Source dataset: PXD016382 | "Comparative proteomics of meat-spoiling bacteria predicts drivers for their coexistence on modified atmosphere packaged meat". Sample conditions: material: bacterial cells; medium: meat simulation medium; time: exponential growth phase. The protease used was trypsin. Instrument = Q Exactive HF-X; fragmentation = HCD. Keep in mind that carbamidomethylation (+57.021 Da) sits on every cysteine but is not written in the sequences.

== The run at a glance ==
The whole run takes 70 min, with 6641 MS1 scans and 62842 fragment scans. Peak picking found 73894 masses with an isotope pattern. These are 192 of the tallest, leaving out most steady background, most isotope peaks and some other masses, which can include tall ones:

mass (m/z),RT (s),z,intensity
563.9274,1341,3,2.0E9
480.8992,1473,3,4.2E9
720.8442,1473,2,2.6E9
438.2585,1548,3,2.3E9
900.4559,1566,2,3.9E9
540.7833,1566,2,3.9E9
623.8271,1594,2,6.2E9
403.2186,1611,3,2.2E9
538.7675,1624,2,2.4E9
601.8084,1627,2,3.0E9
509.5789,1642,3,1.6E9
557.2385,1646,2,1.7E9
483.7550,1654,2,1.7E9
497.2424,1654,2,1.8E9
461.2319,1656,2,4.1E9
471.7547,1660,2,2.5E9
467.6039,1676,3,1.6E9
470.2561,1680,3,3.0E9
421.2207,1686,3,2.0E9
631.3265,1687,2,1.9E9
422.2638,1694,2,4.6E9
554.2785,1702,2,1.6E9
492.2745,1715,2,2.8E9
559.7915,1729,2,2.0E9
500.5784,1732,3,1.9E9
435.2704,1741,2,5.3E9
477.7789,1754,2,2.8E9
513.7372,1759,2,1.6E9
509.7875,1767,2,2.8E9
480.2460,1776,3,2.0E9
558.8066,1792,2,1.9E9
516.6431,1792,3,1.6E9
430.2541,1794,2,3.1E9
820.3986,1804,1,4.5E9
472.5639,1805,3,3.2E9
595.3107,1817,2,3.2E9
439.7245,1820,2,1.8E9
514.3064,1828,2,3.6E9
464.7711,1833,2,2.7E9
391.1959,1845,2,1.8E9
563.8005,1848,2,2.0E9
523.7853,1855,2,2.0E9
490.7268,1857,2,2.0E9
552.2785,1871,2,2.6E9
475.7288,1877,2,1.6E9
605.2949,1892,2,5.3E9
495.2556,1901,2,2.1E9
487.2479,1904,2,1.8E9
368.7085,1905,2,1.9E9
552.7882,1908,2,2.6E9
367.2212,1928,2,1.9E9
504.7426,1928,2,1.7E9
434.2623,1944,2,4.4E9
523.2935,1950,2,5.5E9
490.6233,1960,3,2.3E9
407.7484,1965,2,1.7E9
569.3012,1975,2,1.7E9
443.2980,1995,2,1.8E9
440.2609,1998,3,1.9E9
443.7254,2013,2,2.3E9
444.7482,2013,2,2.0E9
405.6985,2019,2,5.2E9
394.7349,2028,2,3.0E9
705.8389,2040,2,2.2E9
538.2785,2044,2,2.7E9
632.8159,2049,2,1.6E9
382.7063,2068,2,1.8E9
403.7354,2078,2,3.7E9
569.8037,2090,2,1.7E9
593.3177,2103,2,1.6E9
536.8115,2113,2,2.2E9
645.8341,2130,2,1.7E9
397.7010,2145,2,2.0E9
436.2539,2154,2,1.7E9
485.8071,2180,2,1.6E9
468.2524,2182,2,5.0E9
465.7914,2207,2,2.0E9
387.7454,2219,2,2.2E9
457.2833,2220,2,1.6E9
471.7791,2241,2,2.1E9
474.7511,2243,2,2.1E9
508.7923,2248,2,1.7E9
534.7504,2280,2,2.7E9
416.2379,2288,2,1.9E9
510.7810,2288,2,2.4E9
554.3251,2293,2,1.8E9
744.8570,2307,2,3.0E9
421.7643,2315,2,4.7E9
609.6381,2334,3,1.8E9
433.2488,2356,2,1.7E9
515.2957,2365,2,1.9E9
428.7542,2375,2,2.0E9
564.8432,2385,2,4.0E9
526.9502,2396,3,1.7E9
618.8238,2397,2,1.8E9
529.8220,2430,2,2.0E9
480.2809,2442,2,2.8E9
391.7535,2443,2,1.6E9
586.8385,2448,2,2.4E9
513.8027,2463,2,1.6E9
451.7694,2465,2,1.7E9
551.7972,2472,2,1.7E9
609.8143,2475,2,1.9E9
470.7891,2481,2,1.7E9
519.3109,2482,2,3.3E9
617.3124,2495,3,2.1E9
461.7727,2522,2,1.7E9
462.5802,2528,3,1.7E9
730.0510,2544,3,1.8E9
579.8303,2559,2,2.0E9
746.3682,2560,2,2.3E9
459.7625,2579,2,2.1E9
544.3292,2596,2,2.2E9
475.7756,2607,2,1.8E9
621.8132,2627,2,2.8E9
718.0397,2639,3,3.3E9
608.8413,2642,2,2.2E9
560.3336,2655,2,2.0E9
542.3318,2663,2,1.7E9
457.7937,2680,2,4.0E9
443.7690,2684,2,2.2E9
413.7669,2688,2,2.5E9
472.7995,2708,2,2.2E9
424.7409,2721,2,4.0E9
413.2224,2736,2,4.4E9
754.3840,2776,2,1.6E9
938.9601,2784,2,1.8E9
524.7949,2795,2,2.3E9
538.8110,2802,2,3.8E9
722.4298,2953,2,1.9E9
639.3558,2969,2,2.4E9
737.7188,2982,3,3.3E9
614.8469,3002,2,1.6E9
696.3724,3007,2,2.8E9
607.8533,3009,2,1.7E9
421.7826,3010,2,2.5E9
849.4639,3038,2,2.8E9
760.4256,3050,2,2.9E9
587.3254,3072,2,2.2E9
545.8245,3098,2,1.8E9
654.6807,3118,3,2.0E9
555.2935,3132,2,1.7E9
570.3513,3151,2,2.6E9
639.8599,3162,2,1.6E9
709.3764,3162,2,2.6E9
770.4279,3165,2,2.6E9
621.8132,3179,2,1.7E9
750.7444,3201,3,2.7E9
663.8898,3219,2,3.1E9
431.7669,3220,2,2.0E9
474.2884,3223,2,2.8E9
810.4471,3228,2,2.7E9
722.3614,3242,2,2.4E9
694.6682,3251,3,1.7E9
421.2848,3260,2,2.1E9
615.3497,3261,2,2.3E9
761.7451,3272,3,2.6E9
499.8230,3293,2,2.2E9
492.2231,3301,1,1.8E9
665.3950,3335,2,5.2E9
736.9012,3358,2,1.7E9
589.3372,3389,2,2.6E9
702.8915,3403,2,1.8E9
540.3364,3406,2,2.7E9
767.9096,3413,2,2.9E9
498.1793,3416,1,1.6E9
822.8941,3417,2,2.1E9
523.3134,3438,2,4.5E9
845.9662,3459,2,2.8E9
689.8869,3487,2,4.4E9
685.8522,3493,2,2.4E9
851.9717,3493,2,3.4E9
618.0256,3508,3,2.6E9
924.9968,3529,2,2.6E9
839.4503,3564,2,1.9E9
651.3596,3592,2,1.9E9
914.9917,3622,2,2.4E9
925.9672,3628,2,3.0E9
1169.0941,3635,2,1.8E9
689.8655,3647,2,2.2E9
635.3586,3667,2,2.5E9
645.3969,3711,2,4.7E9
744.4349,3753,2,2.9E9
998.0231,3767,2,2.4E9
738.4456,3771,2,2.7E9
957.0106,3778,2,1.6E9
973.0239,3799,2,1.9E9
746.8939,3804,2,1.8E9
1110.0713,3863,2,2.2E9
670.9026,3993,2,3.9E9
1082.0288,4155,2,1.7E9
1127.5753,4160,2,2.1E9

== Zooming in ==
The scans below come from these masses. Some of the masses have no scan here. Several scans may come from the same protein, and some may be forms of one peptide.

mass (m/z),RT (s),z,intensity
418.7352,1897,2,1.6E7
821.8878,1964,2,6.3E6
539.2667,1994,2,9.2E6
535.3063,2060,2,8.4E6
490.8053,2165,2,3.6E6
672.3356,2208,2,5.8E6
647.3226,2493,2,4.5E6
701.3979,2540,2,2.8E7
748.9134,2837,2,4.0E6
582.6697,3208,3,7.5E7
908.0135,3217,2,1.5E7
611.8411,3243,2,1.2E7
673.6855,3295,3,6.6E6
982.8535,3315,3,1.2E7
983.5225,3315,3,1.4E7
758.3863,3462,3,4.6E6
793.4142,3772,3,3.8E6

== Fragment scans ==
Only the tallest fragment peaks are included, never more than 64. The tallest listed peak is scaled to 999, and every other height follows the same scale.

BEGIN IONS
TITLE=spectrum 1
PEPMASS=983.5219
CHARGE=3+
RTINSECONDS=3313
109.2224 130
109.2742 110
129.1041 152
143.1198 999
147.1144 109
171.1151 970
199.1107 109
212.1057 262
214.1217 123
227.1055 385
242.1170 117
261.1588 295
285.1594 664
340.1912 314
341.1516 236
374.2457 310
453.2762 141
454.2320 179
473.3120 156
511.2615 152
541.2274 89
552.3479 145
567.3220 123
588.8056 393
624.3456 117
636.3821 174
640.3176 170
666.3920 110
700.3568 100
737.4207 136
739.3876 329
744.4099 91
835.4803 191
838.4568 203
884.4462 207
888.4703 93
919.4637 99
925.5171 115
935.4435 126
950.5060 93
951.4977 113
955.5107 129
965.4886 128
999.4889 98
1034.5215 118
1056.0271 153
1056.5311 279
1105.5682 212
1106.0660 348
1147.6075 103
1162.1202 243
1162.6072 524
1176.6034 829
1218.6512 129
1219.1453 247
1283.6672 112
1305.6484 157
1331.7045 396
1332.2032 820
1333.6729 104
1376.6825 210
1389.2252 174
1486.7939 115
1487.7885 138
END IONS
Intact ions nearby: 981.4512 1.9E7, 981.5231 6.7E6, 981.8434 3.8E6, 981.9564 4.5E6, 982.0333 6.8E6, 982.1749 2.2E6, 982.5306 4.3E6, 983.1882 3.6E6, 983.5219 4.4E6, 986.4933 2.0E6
Fragment ions: 129.1041 [y1-H2O] | 143.1198 [a2] | 147.1144 [y1] | 171.1151 [b2] | 199.1107 [internal PE-CO] | 212.1057 [internal NP] | 214.1217 [internal VN] | 227.1055 [internal PE] | 261.1588 [y2] | 285.1594 [b3] | 340.1912 [internal PEI] | 341.1516 [internal NPE] | 374.2457 [y3] | 453.2762 [internal PEIL] | 454.2320 [internal NPEI] | 473.3120 [y4] | 511.2615 [b5] | 552.3479 [internal PEILV] | 588.8056 [y10(2+)] | 624.3456 [b6] | 636.3821 [y5] | 737.4207 [b7] | 835.4803 [y7] | 919.4637 [y17(2+)] | 950.5060 [y8] | 999.4889 [y18(2+)] | 1056.0271 [y19(2+)] | 1056.5311 [b20(2+)] | 1105.5682 [y20(2+)] | 1106.0660 [y20(2+) iso1] | 1162.1202 [y21(2+)] | 1176.6034 [y10] | 1218.6512 [y22(2+)] | 1219.1453 [y22(2+) iso1] | 1305.6484 [y11] | 1331.7045 [y24(2+)] | 1332.2032 [y24(2+) iso1] | 1376.6825 [y12]
Shortlist: {"AVNPEILVICHGGPIAEPEDAQYVLNK with an M+2 precursor": "99%"}
From: Phosphoenolpyruvate hydrolase family protein (RAK27_02810, A0AAW9K2N3)

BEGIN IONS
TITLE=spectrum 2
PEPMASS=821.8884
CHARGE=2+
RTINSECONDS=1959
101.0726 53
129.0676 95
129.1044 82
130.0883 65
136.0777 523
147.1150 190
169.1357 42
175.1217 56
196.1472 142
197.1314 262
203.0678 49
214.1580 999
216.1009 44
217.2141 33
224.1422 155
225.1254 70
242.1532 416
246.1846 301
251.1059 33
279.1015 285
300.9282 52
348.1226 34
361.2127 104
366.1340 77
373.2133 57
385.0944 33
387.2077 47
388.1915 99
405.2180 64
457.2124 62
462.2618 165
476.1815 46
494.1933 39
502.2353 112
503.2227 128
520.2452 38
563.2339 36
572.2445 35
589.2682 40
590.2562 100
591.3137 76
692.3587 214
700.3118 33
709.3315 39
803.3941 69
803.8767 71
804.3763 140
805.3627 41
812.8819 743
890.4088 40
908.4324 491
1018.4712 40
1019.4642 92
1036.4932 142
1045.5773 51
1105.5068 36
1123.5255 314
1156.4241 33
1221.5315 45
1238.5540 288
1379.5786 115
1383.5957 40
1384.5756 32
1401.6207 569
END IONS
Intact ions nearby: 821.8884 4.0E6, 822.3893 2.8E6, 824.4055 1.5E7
Fragment ions: 101.0726 [a1] | 129.1044 [y1-H2O] | 130.0883 [y1-NH3] | 136.0777 [imm. Y] | 147.1150 [y1] | 203.0678 [internal DS] | 214.1580 [a2] | 216.1009 [internal SQ] | 224.1422 [b2-H2O] | 225.1254 [b2-NH3] | 242.1532 [b2] | 246.1846 [y2] | 251.1059 [internal YD-CO] | 279.1015 [internal YD] | 348.1226 [internal YDS-H2O] | 361.2127 [y3] | 366.1340 [internal YDS] | 387.2077 [b3-H2O] | 388.1915 [b3-NH3] | 405.2180 [b3] | 462.2618 [y4] | 494.1933 [internal YDSQ] | 502.2353 [b4-H2O] | 503.2227 [b4-NH3] | 520.2452 [b4] | 589.2682 [b5-H2O] | 590.2562 [b5-NH3] | 692.3587 [y6] | 803.3941 [y7-H2O] | 804.3763 [y7-NH3] | 812.8819 [p-H2O(2+)] | 908.4324 [y8] | 1019.4642 [y9-NH3] | 1036.4932 [y9] | 1105.5068 [y10-H2O] | 1123.5255 [y10] | 1221.5315 [y11-NH3] | 1238.5540 [y11] | 1379.5786 [b12-H2O] | 1401.6207 [y12]
Shortlist: {"QIYDSQSETETDVK": "99%"}
From: ABC transporter ATP-binding protein (RAK27_02765, A0AAW9K1C2)

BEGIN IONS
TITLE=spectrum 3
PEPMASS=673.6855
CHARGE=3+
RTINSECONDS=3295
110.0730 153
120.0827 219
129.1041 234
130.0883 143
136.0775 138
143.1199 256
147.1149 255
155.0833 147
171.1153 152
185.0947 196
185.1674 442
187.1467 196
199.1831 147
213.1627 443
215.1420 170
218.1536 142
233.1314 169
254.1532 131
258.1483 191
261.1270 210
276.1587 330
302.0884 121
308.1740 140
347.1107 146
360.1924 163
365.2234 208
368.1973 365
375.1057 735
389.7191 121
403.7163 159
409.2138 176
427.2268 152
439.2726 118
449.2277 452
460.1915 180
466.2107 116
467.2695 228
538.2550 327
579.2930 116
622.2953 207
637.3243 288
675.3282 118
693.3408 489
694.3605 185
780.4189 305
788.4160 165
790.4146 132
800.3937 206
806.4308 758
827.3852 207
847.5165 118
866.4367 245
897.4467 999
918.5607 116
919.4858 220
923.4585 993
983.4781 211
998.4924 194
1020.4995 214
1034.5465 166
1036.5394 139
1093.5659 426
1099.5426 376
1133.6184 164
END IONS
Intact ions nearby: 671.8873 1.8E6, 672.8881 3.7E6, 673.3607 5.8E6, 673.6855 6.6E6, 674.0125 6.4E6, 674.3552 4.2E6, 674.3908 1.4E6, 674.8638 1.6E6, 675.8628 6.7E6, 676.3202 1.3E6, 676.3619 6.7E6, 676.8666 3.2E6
Fragment ions: 110.0730 [imm. H] | 120.0827 [imm. F] | 129.1041 [y1-H2O] | 130.0883 [y1-NH3] | 136.0775 [imm. Y] | 147.1149 [y1] | 258.1483 [y2-H2O] | 276.1587 [y2] | 403.7163 [b7(2+)] | 449.2277 [y7(2+)] | 466.2107 [b4] | 538.2550 [y4] | 579.2930 [b5] | 622.2953 [internal PYVFD] | 637.3243 [y5] | 675.3282 [b6-H2O] | 693.3408 [b6] | 788.4160 [b7-H2O] | 800.3937 [y6] | 806.4308 [b7] | 897.4467 [y7] | 998.4924 [y8] | 1099.5426 [y9]
Shortlist: {"EAHQLNLLTTPYVFDEK with an M+1 precursor": "99%"}
From: Phosphoenolpyruvate hydrolase family protein (RAK27_02810, A0AAW9K2N3)

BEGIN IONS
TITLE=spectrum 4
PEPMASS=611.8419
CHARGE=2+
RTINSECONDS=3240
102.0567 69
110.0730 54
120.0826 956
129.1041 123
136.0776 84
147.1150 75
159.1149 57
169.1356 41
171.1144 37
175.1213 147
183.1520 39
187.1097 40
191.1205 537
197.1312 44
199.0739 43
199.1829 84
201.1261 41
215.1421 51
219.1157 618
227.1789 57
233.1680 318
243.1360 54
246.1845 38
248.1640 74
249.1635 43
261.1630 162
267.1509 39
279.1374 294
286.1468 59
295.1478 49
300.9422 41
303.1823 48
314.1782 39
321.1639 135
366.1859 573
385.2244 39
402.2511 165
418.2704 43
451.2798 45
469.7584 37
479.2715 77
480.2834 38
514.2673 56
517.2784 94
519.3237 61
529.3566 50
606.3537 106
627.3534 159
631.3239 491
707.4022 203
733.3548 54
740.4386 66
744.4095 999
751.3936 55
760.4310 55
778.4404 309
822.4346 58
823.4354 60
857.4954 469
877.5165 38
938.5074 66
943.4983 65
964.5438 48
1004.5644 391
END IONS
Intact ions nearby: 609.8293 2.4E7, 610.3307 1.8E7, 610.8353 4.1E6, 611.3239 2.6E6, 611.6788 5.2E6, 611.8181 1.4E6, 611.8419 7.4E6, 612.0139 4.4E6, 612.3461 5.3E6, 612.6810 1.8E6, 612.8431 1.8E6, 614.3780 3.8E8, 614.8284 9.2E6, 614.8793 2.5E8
Fragment ions: 120.0826 [imm. F] | 175.1213 [y1] | 191.1205 [a2] | 199.1829 [internal II-CO] | 219.1157 [b2] | 227.1789 [internal II] | 233.1680 [internal FI-CO] | 261.1630 [internal FI] | 267.1509 [internal FF-CO] | 295.1478 [internal FF] | 303.1823 [y2] | 366.1859 [b3] | 385.2244 [y3-NH3] | 402.2511 [y3] | 451.2798 [a4] | 479.2715 [b4] | 517.2784 [y4] | 631.3239 [y5] | 744.4095 [y6] | 857.4954 [y7] | 1004.5644 [y8]
Shortlist: {"AFFIINDVQR": "99%"}
From: YitT family protein (RAK27_06710, A0AAW9K1I8)
Apparently also in the isolation window: ANKAELIESVATSTGLTK (3+, m/z 611.68): 147.1150 [y1] | 248.1640 [y2] | 418.2704 [y4] | 514.2673 [b5] | 519.3237 [y5] | 606.3537 [y6] | 627.3534 [b6] | 707.4022 [y7] | 740.4386 [b7] | 778.4404 [y8] | 877.5165 [y9] | 964.5438 [y10]

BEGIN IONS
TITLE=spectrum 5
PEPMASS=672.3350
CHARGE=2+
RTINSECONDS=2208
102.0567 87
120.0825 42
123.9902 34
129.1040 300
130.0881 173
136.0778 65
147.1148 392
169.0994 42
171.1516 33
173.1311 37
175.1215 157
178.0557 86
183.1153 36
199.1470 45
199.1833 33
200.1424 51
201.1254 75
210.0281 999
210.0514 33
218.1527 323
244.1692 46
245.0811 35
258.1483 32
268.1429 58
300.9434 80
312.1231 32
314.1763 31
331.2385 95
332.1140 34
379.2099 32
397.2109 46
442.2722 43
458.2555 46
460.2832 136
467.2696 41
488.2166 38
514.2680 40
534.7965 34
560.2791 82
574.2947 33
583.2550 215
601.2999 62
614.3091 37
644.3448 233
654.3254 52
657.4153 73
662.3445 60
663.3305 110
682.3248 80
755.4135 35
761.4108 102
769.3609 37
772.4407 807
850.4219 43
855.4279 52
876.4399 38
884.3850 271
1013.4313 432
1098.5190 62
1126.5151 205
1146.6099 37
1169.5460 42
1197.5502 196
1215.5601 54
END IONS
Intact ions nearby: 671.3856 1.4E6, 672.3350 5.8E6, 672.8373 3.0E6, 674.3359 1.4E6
Fragment ions: 102.0567 [imm. E] | 129.1040 [y1-H2O] | 130.0881 [y1-NH3] | 147.1148 [y1] | 200.1424 [y2-H2O] | 201.1254 [y2-NH3] | 218.1527 [y2] | 245.0811 [internal ED] | 268.1429 [b2] | 314.1763 [internal ELA] | 331.2385 [y3] | 332.1140 [internal SDE] | 442.2722 [y4-H2O] | 460.2832 [y4] | 583.2550 [b5] | 654.3254 [a6] | 662.3445 [y6] | 663.3305 [p-H2O(2+)] | 682.3248 [b6] | 761.4108 [y7] | 769.3609 [b7] | 876.4399 [y8] | 884.3850 [b8] | 1013.4313 [b9] | 1098.5190 [a10] | 1126.5151 [b10] | 1197.5502 [b11]
Shortlist: {"(-17.03)-QRAEDVSDELAK": "99%"}
From: ABC transporter ATP-binding protein (RAK27_02765, A0AAW9K1C2)

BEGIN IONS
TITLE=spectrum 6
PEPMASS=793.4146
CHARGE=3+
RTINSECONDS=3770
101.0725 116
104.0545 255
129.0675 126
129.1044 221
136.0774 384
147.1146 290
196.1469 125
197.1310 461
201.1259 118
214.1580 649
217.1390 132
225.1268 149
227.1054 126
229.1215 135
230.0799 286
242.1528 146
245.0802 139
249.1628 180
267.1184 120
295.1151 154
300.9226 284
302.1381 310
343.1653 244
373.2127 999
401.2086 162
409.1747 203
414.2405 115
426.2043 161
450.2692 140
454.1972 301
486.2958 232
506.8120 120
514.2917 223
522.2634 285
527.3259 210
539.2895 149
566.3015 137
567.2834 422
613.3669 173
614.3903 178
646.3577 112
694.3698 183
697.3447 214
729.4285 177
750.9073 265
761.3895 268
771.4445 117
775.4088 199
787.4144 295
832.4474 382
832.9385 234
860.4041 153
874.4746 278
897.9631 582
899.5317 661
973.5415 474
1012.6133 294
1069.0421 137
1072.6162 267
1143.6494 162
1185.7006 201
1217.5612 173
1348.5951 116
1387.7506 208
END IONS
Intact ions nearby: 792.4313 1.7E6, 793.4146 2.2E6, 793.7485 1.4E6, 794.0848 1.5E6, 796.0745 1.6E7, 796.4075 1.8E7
Fragment ions: 101.0725 [a1] | 104.0545 [imm. M] | 129.1044 [y1-H2O] | 136.0774 [imm. Y] | 147.1146 [y1] | 201.1259 [internal ID-CO] | 214.1580 [a2] | 225.1268 [b2-NH3] | 227.1054 [internal PE] | 229.1215 [internal ID] | 230.0799 [internal DN] | 242.1528 [b2] | 245.0802 [internal DE] | 267.1184 [internal MY-CO] | 295.1151 [internal MY] | 343.1653 [internal IDN] | 373.2127 [y3] | 414.2405 [internal GLDK] | 450.2692 [y8(2+)] | 454.1972 [b4-NH3] | 486.2958 [y4] | 506.8120 [y9(2+)] | 566.3015 [b5-H2O] | 567.2834 [b5-NH3] | 614.3903 [y5] | 694.3698 [y12(2+)] | 697.3447 [b6-H2O] | 729.4285 [y6] | 750.9073 [y13(2+)] | 787.4144 [p-H2O(3+)] | 832.4474 [y14(2+)] | 860.4041 [b7-H2O] | 897.9631 [y15(2+)] | 899.5317 [y8] | 1012.6133 [y9] | 1069.0421 [y18(2+)] | 1143.6494 [y10] | 1217.5612 [b10-H2O] | 1348.5951 [b11-H2O]
Shortlist: {"QIDNIMYIDEMLGLDKLPEK": "99%"}
From: Probable cell division protein WhiA (whiA, A0AAW9JU02)

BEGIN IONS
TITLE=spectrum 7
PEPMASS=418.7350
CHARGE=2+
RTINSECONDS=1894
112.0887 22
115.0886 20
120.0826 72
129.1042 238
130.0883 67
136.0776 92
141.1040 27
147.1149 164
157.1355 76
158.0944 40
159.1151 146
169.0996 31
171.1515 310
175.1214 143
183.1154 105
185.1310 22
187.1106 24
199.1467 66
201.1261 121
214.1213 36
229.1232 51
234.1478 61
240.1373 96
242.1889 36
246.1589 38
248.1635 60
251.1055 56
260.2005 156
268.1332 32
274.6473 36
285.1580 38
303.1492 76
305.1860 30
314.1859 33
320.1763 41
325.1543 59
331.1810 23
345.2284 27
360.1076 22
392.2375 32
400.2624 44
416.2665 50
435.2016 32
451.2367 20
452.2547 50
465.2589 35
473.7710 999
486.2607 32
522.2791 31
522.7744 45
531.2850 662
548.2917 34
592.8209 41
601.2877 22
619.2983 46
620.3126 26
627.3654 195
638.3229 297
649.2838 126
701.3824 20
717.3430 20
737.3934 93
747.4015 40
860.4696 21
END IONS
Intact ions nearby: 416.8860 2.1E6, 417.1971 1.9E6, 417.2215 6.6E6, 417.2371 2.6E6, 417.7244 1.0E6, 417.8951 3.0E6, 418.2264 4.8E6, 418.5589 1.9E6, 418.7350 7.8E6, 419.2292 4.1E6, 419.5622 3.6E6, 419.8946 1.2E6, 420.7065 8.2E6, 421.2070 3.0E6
Fragment ions: 120.0826 [imm. F] | 129.1042 [y1-H2O] | 130.0883 [y1-NH3] | 147.1149 [y1] | 171.1515 [a2] | 199.1467 [b2] | 248.1635 [y2] | 452.2547 [y4] | 620.3126 [y6-H2O] | 638.3229 [y6] | 737.3934 [y7]
Shortlist: {"VVGEGFTK": "98%"}
From: YitT family protein (RAK27_06710, A0AAW9K1I8)

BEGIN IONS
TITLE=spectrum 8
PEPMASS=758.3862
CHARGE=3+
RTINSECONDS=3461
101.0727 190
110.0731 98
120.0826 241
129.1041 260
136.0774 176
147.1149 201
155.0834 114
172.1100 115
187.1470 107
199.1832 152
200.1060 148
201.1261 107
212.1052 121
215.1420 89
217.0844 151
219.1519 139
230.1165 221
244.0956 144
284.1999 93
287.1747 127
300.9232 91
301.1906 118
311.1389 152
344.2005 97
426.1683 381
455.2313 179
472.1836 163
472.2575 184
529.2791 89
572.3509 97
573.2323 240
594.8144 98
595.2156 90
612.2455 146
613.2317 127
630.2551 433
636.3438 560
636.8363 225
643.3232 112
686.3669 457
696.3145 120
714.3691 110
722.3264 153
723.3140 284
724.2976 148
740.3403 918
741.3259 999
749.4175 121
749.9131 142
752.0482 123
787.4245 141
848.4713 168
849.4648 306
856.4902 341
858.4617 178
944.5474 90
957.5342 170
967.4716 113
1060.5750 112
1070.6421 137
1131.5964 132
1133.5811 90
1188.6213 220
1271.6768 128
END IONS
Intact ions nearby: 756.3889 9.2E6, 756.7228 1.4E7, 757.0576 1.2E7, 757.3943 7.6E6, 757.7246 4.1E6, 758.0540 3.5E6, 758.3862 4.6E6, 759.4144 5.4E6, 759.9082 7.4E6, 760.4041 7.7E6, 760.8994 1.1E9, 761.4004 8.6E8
Fragment ions: 101.0727 [a1] | 110.0731 [imm. H] | 129.1041 [y1-H2O] | 147.1149 [y1] | 172.1100 [a2] | 200.1060 [b2] | 311.1389 [b3-NH3] | 426.1683 [b4-NH3] | 749.4175 [y15(2+)] | 749.9131 [y15(2+) iso1] | 752.0482 [p-NH3(3+)] | 787.4245 [y7] | 849.4648 [y17(2+)] | 858.4617 [y8] | 957.5342 [y9]
Shortlist: {"QAQDMAEAGADILVAHMGLTTK with an M+2 precursor": "90%"}
From: Phosphoenolpyruvate hydrolase family protein (RAK27_02810, A0AAW9K2N3)

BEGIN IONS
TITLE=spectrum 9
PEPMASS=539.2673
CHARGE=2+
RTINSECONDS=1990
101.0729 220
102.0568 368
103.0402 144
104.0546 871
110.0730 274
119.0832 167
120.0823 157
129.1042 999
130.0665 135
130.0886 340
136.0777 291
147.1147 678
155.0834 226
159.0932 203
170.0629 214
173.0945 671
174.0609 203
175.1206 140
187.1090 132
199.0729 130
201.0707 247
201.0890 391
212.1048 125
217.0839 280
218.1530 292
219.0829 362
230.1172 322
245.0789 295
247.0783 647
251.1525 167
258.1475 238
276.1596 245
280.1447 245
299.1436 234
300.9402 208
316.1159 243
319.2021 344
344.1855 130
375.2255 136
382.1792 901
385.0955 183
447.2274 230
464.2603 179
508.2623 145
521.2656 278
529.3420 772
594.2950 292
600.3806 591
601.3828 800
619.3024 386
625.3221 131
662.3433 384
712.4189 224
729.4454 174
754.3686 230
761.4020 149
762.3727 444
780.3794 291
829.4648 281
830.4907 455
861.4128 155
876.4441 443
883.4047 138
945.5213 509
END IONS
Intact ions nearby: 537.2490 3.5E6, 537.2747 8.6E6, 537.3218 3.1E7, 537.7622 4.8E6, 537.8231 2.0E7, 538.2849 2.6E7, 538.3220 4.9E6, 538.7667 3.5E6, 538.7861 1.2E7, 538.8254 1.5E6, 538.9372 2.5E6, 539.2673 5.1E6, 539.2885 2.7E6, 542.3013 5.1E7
Fragment ions: 102.0568 [imm. E] | 129.1042 [y1-H2O] | 130.0886 [y1-NH3] | 147.1147 [y1] | 173.0945 [a2] | 201.0890 [b2] | 218.1530 [y2] | 316.1159 [b3] | 662.3433 [y6] | 761.4020 [y7] | 876.4441 [y8]
Shortlist: {"AEDVSDELAK with an M+1 precursor": "99%"}
From: ABC transporter ATP-binding protein (RAK27_02765, A0AAW9K1C2)

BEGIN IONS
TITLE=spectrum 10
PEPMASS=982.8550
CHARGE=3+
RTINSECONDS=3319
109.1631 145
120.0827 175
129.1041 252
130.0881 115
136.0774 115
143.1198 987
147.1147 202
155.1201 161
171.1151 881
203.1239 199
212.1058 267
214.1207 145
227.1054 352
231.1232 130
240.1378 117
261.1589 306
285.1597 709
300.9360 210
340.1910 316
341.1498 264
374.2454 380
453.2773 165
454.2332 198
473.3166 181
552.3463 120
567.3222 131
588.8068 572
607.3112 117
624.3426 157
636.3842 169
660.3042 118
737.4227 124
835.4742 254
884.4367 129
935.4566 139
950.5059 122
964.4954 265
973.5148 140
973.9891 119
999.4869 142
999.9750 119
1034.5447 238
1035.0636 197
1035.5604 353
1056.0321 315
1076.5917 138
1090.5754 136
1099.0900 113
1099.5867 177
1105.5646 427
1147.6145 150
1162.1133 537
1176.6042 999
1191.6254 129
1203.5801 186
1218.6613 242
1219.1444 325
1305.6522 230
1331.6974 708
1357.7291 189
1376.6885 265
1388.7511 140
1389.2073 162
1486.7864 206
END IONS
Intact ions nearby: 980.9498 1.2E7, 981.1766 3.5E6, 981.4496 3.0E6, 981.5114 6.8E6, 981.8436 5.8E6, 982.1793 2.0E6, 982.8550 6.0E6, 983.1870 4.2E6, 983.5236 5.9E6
Fragment ions: 129.1041 [y1-H2O] | 130.0881 [y1-NH3] | 136.0774 [imm. Y] | 143.1198 [a2] | 147.1147 [y1] | 171.1151 [b2] | 212.1058 [internal NP] | 214.1207 [internal VN] | 227.1054 [internal PE] | 261.1589 [y2] | 285.1597 [b3] | 340.1910 [internal PEI] | 341.1498 [internal NPE] | 374.2454 [y3] | 453.2773 [internal PEIL] | 454.2332 [internal NPEI] | 473.3166 [y4] | 552.3463 [internal PEILV] | 588.8068 [y10(2+)] | 607.3112 [b6-NH3] | 624.3426 [b6] | 636.3842 [y5] | 737.4227 [b7] | 835.4742 [y7] | 950.5059 [y8] | 999.4869 [y18(2+)] | 1056.0321 [y19(2+)] | 1105.5646 [y20(2+)] | 1162.1133 [y21(2+)] | 1176.6042 [y10] | 1218.6613 [y22(2+)] | 1305.6522 [y11] | 1331.6974 [y24(2+)] | 1376.6885 [y12]
Shortlist: {"AVNPEILVICHGGPIAEPEDAQYVLNK": "99%"}
From: Phosphoenolpyruvate hydrolase family protein (RAK27_02810, A0AAW9K2N3)

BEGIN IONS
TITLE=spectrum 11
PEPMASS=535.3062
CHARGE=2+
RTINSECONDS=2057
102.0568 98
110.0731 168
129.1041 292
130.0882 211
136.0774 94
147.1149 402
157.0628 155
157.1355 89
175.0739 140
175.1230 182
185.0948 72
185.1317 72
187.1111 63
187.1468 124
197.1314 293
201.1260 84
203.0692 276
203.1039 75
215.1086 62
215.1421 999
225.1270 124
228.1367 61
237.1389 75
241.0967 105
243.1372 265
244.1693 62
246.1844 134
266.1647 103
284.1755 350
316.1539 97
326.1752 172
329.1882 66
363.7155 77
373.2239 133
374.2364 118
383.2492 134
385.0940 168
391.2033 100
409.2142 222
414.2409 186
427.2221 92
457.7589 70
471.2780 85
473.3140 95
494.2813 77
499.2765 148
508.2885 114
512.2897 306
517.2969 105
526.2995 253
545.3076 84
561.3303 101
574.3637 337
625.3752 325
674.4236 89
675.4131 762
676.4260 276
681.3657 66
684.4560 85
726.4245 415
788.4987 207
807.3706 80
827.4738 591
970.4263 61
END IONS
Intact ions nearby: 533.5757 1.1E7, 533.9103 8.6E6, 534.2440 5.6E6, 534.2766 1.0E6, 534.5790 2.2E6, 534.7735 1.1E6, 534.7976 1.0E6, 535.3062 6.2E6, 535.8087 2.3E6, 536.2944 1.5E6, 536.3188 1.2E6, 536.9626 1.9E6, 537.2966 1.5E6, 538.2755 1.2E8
Fragment ions: 102.0568 [a1] | 110.0731 [imm. H] | 129.1041 [y1-H2O] | 130.0882 [y1-NH3] | 147.1149 [y1] | 185.0948 [internal TT-H2O] | 203.1039 [internal TT] | 215.1421 [a2] | 225.1270 [b2-H2O] | 237.1389 [internal VH] | 243.1372 [b2] | 266.1647 [y2-H2O] | 284.1755 [y2] | 326.1752 [b3-H2O] | 363.7155 [y6(2+)] | 383.2492 [y3] | 414.2409 [y7(2+)] | 427.2221 [b4-H2O] | 494.2813 [y4-H2O] | 512.2897 [y4] | 526.2995 [p-H2O(2+)] | 625.3752 [y5] | 726.4245 [y6] | 827.4738 [y7]
Shortlist: {"ELTTLEVHK": "99%"}
From: Probable cell division protein WhiA (whiA, A0AAW9JU02)

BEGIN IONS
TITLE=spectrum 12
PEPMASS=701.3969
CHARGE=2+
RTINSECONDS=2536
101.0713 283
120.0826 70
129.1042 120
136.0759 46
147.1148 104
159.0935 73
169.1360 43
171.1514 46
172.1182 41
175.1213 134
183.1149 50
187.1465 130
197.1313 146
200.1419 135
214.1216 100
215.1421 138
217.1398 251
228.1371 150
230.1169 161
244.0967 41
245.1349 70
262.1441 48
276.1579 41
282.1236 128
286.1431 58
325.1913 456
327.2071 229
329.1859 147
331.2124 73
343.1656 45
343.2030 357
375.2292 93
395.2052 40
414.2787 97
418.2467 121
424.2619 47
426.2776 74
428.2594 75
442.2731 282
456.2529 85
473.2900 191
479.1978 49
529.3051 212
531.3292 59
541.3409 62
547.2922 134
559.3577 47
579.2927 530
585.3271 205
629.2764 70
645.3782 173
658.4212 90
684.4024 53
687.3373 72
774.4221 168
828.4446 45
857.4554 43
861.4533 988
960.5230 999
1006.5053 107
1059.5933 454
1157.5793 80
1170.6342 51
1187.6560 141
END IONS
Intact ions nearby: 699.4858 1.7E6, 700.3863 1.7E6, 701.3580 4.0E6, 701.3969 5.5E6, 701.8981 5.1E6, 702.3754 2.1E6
Fragment ions: 101.0713 [imm. Q] | 175.1213 [y1] | 187.1465 [a2] | 197.1313 [b2-H2O] | 200.1419 [internal QV-CO] | 215.1421 [b2] | 228.1371 [internal QV] | 230.1169 [internal TQ] | 244.0967 [internal EN] | 325.1913 [b3-H2O] | 327.2071 [internal QVV] | 329.1859 [internal TQV] | 331.2124 [y3] | 343.2030 [b3] | 414.2787 [a4] | 418.2467 [y4] | 424.2619 [b4-H2O] | 428.2594 [internal TQVV] | 442.2731 [b4] | 531.3292 [y5] | 541.3409 [b5] | 585.3271 [y11-H2O(2+)] | 645.3782 [y6] | 774.4221 [y7] | 861.4533 [y8] | 960.5230 [y9] | 1059.5933 [y10] | 1170.6342 [y11-NH3] | 1187.6560 [y11]
Shortlist: {"LTQVVSENLSGVR": "99%"}
From: ABC transporter ATP-binding protein (RAK27_02765, A0AAW9K1C2)

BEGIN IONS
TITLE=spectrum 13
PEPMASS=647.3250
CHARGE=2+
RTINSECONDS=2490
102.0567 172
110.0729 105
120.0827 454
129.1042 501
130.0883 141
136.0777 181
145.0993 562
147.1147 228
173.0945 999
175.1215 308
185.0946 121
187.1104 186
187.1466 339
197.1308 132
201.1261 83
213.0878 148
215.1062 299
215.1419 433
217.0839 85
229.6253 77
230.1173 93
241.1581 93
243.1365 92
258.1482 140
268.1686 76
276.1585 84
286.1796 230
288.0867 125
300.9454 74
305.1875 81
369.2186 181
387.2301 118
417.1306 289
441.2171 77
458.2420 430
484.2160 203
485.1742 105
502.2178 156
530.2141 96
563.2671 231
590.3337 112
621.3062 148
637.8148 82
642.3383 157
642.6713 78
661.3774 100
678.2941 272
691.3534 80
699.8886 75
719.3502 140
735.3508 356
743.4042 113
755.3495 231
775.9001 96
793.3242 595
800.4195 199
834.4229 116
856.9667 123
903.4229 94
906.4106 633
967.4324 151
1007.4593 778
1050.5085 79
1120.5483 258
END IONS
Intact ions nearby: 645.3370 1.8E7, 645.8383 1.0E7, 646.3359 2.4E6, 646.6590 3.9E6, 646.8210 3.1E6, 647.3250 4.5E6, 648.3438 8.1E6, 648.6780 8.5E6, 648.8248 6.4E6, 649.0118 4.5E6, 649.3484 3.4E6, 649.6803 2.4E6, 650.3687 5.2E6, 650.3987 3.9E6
Fragment ions: 102.0567 [imm. E] | 145.0993 [a2] | 173.0945 [b2] | 175.1215 [y1] | 268.1686 [b3-H2O] | 286.1796 [b3] | 369.2186 [b4-H2O] | 387.2301 [b4] | 563.2671 [y4] | 637.8148 [p-H2O(2+)] | 678.2941 [y5] | 793.3242 [y6] | 906.4106 [y7] | 1007.4593 [y8] | 1120.5483 [y9]
Shortlist: {"TALTLDDCVER with an M+1 precursor": "99%"}
From: Phosphoenolpyruvate hydrolase family protein (RAK27_02810, A0AAW9K2N3)

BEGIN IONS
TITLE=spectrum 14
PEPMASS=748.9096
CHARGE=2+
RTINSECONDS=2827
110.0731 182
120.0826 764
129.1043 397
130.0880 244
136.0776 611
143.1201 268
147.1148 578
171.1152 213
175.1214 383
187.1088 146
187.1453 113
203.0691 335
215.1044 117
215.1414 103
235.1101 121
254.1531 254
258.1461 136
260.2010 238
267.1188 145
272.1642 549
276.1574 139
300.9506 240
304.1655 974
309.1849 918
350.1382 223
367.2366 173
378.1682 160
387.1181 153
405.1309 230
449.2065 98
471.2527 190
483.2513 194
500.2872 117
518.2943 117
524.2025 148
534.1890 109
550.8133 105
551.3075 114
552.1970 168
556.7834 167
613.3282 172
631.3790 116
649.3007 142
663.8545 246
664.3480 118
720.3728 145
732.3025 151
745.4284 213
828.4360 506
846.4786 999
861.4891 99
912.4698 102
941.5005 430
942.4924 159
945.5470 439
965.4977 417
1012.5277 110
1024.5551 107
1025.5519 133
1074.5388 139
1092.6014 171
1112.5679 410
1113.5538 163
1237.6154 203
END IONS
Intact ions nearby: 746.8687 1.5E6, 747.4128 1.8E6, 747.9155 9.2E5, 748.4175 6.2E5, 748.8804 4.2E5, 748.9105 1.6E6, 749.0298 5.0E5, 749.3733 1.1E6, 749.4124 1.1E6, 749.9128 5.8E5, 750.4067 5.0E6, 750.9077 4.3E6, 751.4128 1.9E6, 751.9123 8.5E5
Fragment ions: 110.0731 [imm. H] | 120.0826 [imm. F] | 129.1043 [y1-H2O] | 130.0880 [y1-NH3] | 136.0776 [imm. Y] | 143.1201 [a2] | 147.1148 [y1] | 171.1152 [b2] | 254.1531 [b3-H2O] | 260.2010 [y2] | 272.1642 [b3] | 367.2366 [b4-H2O] | 483.2513 [y8(2+)] | 556.7834 [y9(2+)] | 613.3282 [y10(2+)] | 663.8545 [y11(2+)] | 828.4360 [y7] | 965.4977 [y8] | 1112.5679 [y9] | 1237.6154 [b11]
Shortlist: {"GITIFHGQGYYLK": "99%"}
From: YitT family protein (RAK27_06710, A0AAW9K1I8)

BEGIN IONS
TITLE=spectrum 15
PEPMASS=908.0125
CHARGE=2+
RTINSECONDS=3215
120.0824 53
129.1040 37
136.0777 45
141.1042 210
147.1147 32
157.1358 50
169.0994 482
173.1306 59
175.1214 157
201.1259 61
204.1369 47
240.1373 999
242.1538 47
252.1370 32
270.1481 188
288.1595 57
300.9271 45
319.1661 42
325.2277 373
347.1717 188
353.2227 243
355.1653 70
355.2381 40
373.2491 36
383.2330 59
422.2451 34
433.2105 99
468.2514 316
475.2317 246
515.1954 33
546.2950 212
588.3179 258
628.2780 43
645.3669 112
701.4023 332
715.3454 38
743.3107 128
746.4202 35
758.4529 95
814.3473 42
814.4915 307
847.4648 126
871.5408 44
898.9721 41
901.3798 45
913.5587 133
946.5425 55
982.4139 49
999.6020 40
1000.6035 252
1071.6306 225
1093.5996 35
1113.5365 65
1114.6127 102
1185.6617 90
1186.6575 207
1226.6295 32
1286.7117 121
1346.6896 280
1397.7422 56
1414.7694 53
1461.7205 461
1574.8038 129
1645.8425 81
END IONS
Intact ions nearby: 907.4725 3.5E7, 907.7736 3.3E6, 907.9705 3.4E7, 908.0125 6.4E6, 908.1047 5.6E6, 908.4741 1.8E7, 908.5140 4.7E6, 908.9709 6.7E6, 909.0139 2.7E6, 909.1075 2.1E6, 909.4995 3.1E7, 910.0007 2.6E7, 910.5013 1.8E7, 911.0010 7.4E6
Fragment ions: 129.1040 [y1-H2O] | 147.1147 [y1] | 173.1306 [a2] | 201.1259 [b2] | 204.1369 [y2] | 270.1481 [b3-H2O] | 288.1595 [b3] | 319.1661 [y3] | 383.2330 [b4-H2O] | 433.2105 [y4] | 546.2950 [y5] | 645.3669 [y6] | 758.4529 [y7] | 871.5408 [y8] | 999.6020 [y9] | 1114.6127 [y10] | 1185.6617 [y11] | 1286.7117 [y12] | 1397.7422 [y13-NH3] | 1414.7694 [y13]
Shortlist: {"ISSIQTADQILVLNDGK": "99%"}
From: ABC transporter ATP-binding protein (RAK27_02765, A0AAW9K1C2)

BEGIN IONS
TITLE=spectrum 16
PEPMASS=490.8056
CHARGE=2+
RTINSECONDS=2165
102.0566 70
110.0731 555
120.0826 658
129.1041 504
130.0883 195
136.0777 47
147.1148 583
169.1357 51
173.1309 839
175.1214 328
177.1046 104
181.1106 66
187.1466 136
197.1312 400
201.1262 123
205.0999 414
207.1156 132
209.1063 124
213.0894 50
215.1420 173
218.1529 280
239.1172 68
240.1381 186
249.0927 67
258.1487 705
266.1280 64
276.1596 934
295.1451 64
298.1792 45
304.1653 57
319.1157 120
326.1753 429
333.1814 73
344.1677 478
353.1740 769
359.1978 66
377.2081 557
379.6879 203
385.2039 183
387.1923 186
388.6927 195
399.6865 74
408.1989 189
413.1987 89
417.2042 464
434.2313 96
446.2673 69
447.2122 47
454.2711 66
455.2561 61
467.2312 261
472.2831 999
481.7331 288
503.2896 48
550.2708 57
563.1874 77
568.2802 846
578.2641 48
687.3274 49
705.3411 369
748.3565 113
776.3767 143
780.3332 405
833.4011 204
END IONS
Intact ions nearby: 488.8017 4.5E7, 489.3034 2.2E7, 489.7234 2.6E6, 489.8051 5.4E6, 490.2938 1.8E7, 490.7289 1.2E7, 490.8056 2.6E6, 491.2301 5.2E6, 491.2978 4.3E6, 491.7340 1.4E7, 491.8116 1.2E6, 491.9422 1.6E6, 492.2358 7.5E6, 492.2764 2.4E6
Fragment ions: none
Shortlist: not identified

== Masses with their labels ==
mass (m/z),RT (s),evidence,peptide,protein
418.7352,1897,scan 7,VVGEGFTK,YitT family protein (A0AAW9K1I8)
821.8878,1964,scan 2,QIYDSQSETETDVK,ABC transporter ATP-binding protein (A0AAW9K1C2)
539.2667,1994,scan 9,AEDVSDELAK with an M+1 precursor,ABC transporter ATP-binding protein (A0AAW9K1C2)
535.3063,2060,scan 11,ELTTLEVHK,whiA
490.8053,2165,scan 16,no label,-
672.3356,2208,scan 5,(-17.03)-QRAEDVSDELAK,ABC transporter ATP-binding protein (A0AAW9K1C2)
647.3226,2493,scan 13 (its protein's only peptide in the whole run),TALTLDDCVER with an M+1 precursor,Phosphoenolpyruvate hydrolase family protein (A0AAW9K2N3) (rests on one peptide)
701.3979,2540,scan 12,LTQVVSENLSGVR,ABC transporter ATP-binding protein (A0AAW9K1C2)
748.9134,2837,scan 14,GITIFHGQGYYLK,YitT family protein (A0AAW9K1I8)
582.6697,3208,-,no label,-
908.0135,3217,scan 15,ISSIQTADQILVLNDGK,ABC transporter ATP-binding protein (A0AAW9K1C2)
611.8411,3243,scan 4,AFFIINDVQR,YitT family protein (A0AAW9K1I8)
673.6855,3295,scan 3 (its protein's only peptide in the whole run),EAHQLNLLTTPYVFDEK with an M+1 precursor,Phosphoenolpyruvate hydrolase family protein (A0AAW9K2N3) (rests on one peptide)
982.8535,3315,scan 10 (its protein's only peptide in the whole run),AVNPEILVICHGGPIAEPEDAQYVLNK,Phosphoenolpyruvate hydrolase family protein (A0AAW9K2N3) (rests on one peptide)
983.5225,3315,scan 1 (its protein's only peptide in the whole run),AVNPEILVICHGGPIAEPEDAQYVLNK with an M+2 precursor,Phosphoenolpyruvate hydrolase family protein (A0AAW9K2N3) (rests on one peptide)
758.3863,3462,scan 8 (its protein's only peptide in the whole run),QAQDMAEAGADILVAHMGLTTK with an M+2 precursor,Phosphoenolpyruvate hydrolase family protein (A0AAW9K2N3) (rests on one peptide)
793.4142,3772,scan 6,QIDNIMYIDEMLGLDKLPEK,whiA

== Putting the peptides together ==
- Scans 1, 3, 8, 10 and 13: 4 peptides of Phosphoenolpyruvate hydrolase family protein (RAK27_02810, A0AAW9K2N3). These scans cover residues 151-189, 196-206 and 216-242 of its 275 residues.
- Scans 2, 5, 9, 12 and 15: 5 peptides of ABC transporter ATP-binding protein (RAK27_02765, A0AAW9K1C2). These scans cover residues 191-203, 216-227, 530-546 and 565-578 of its 581 residues.
- Scans 4, 7 and 14: 3 peptides of YitT family protein (RAK27_06710, A0AAW9K1I8). These scans cover residues 218-230 and 259-276 of its 281 residues.
- Scans 6 and 11: 2 peptides of Probable cell division protein WhiA (whiA, A0AAW9JU02). These scans cover residues 10-18 and 240-259 of its 315 residues.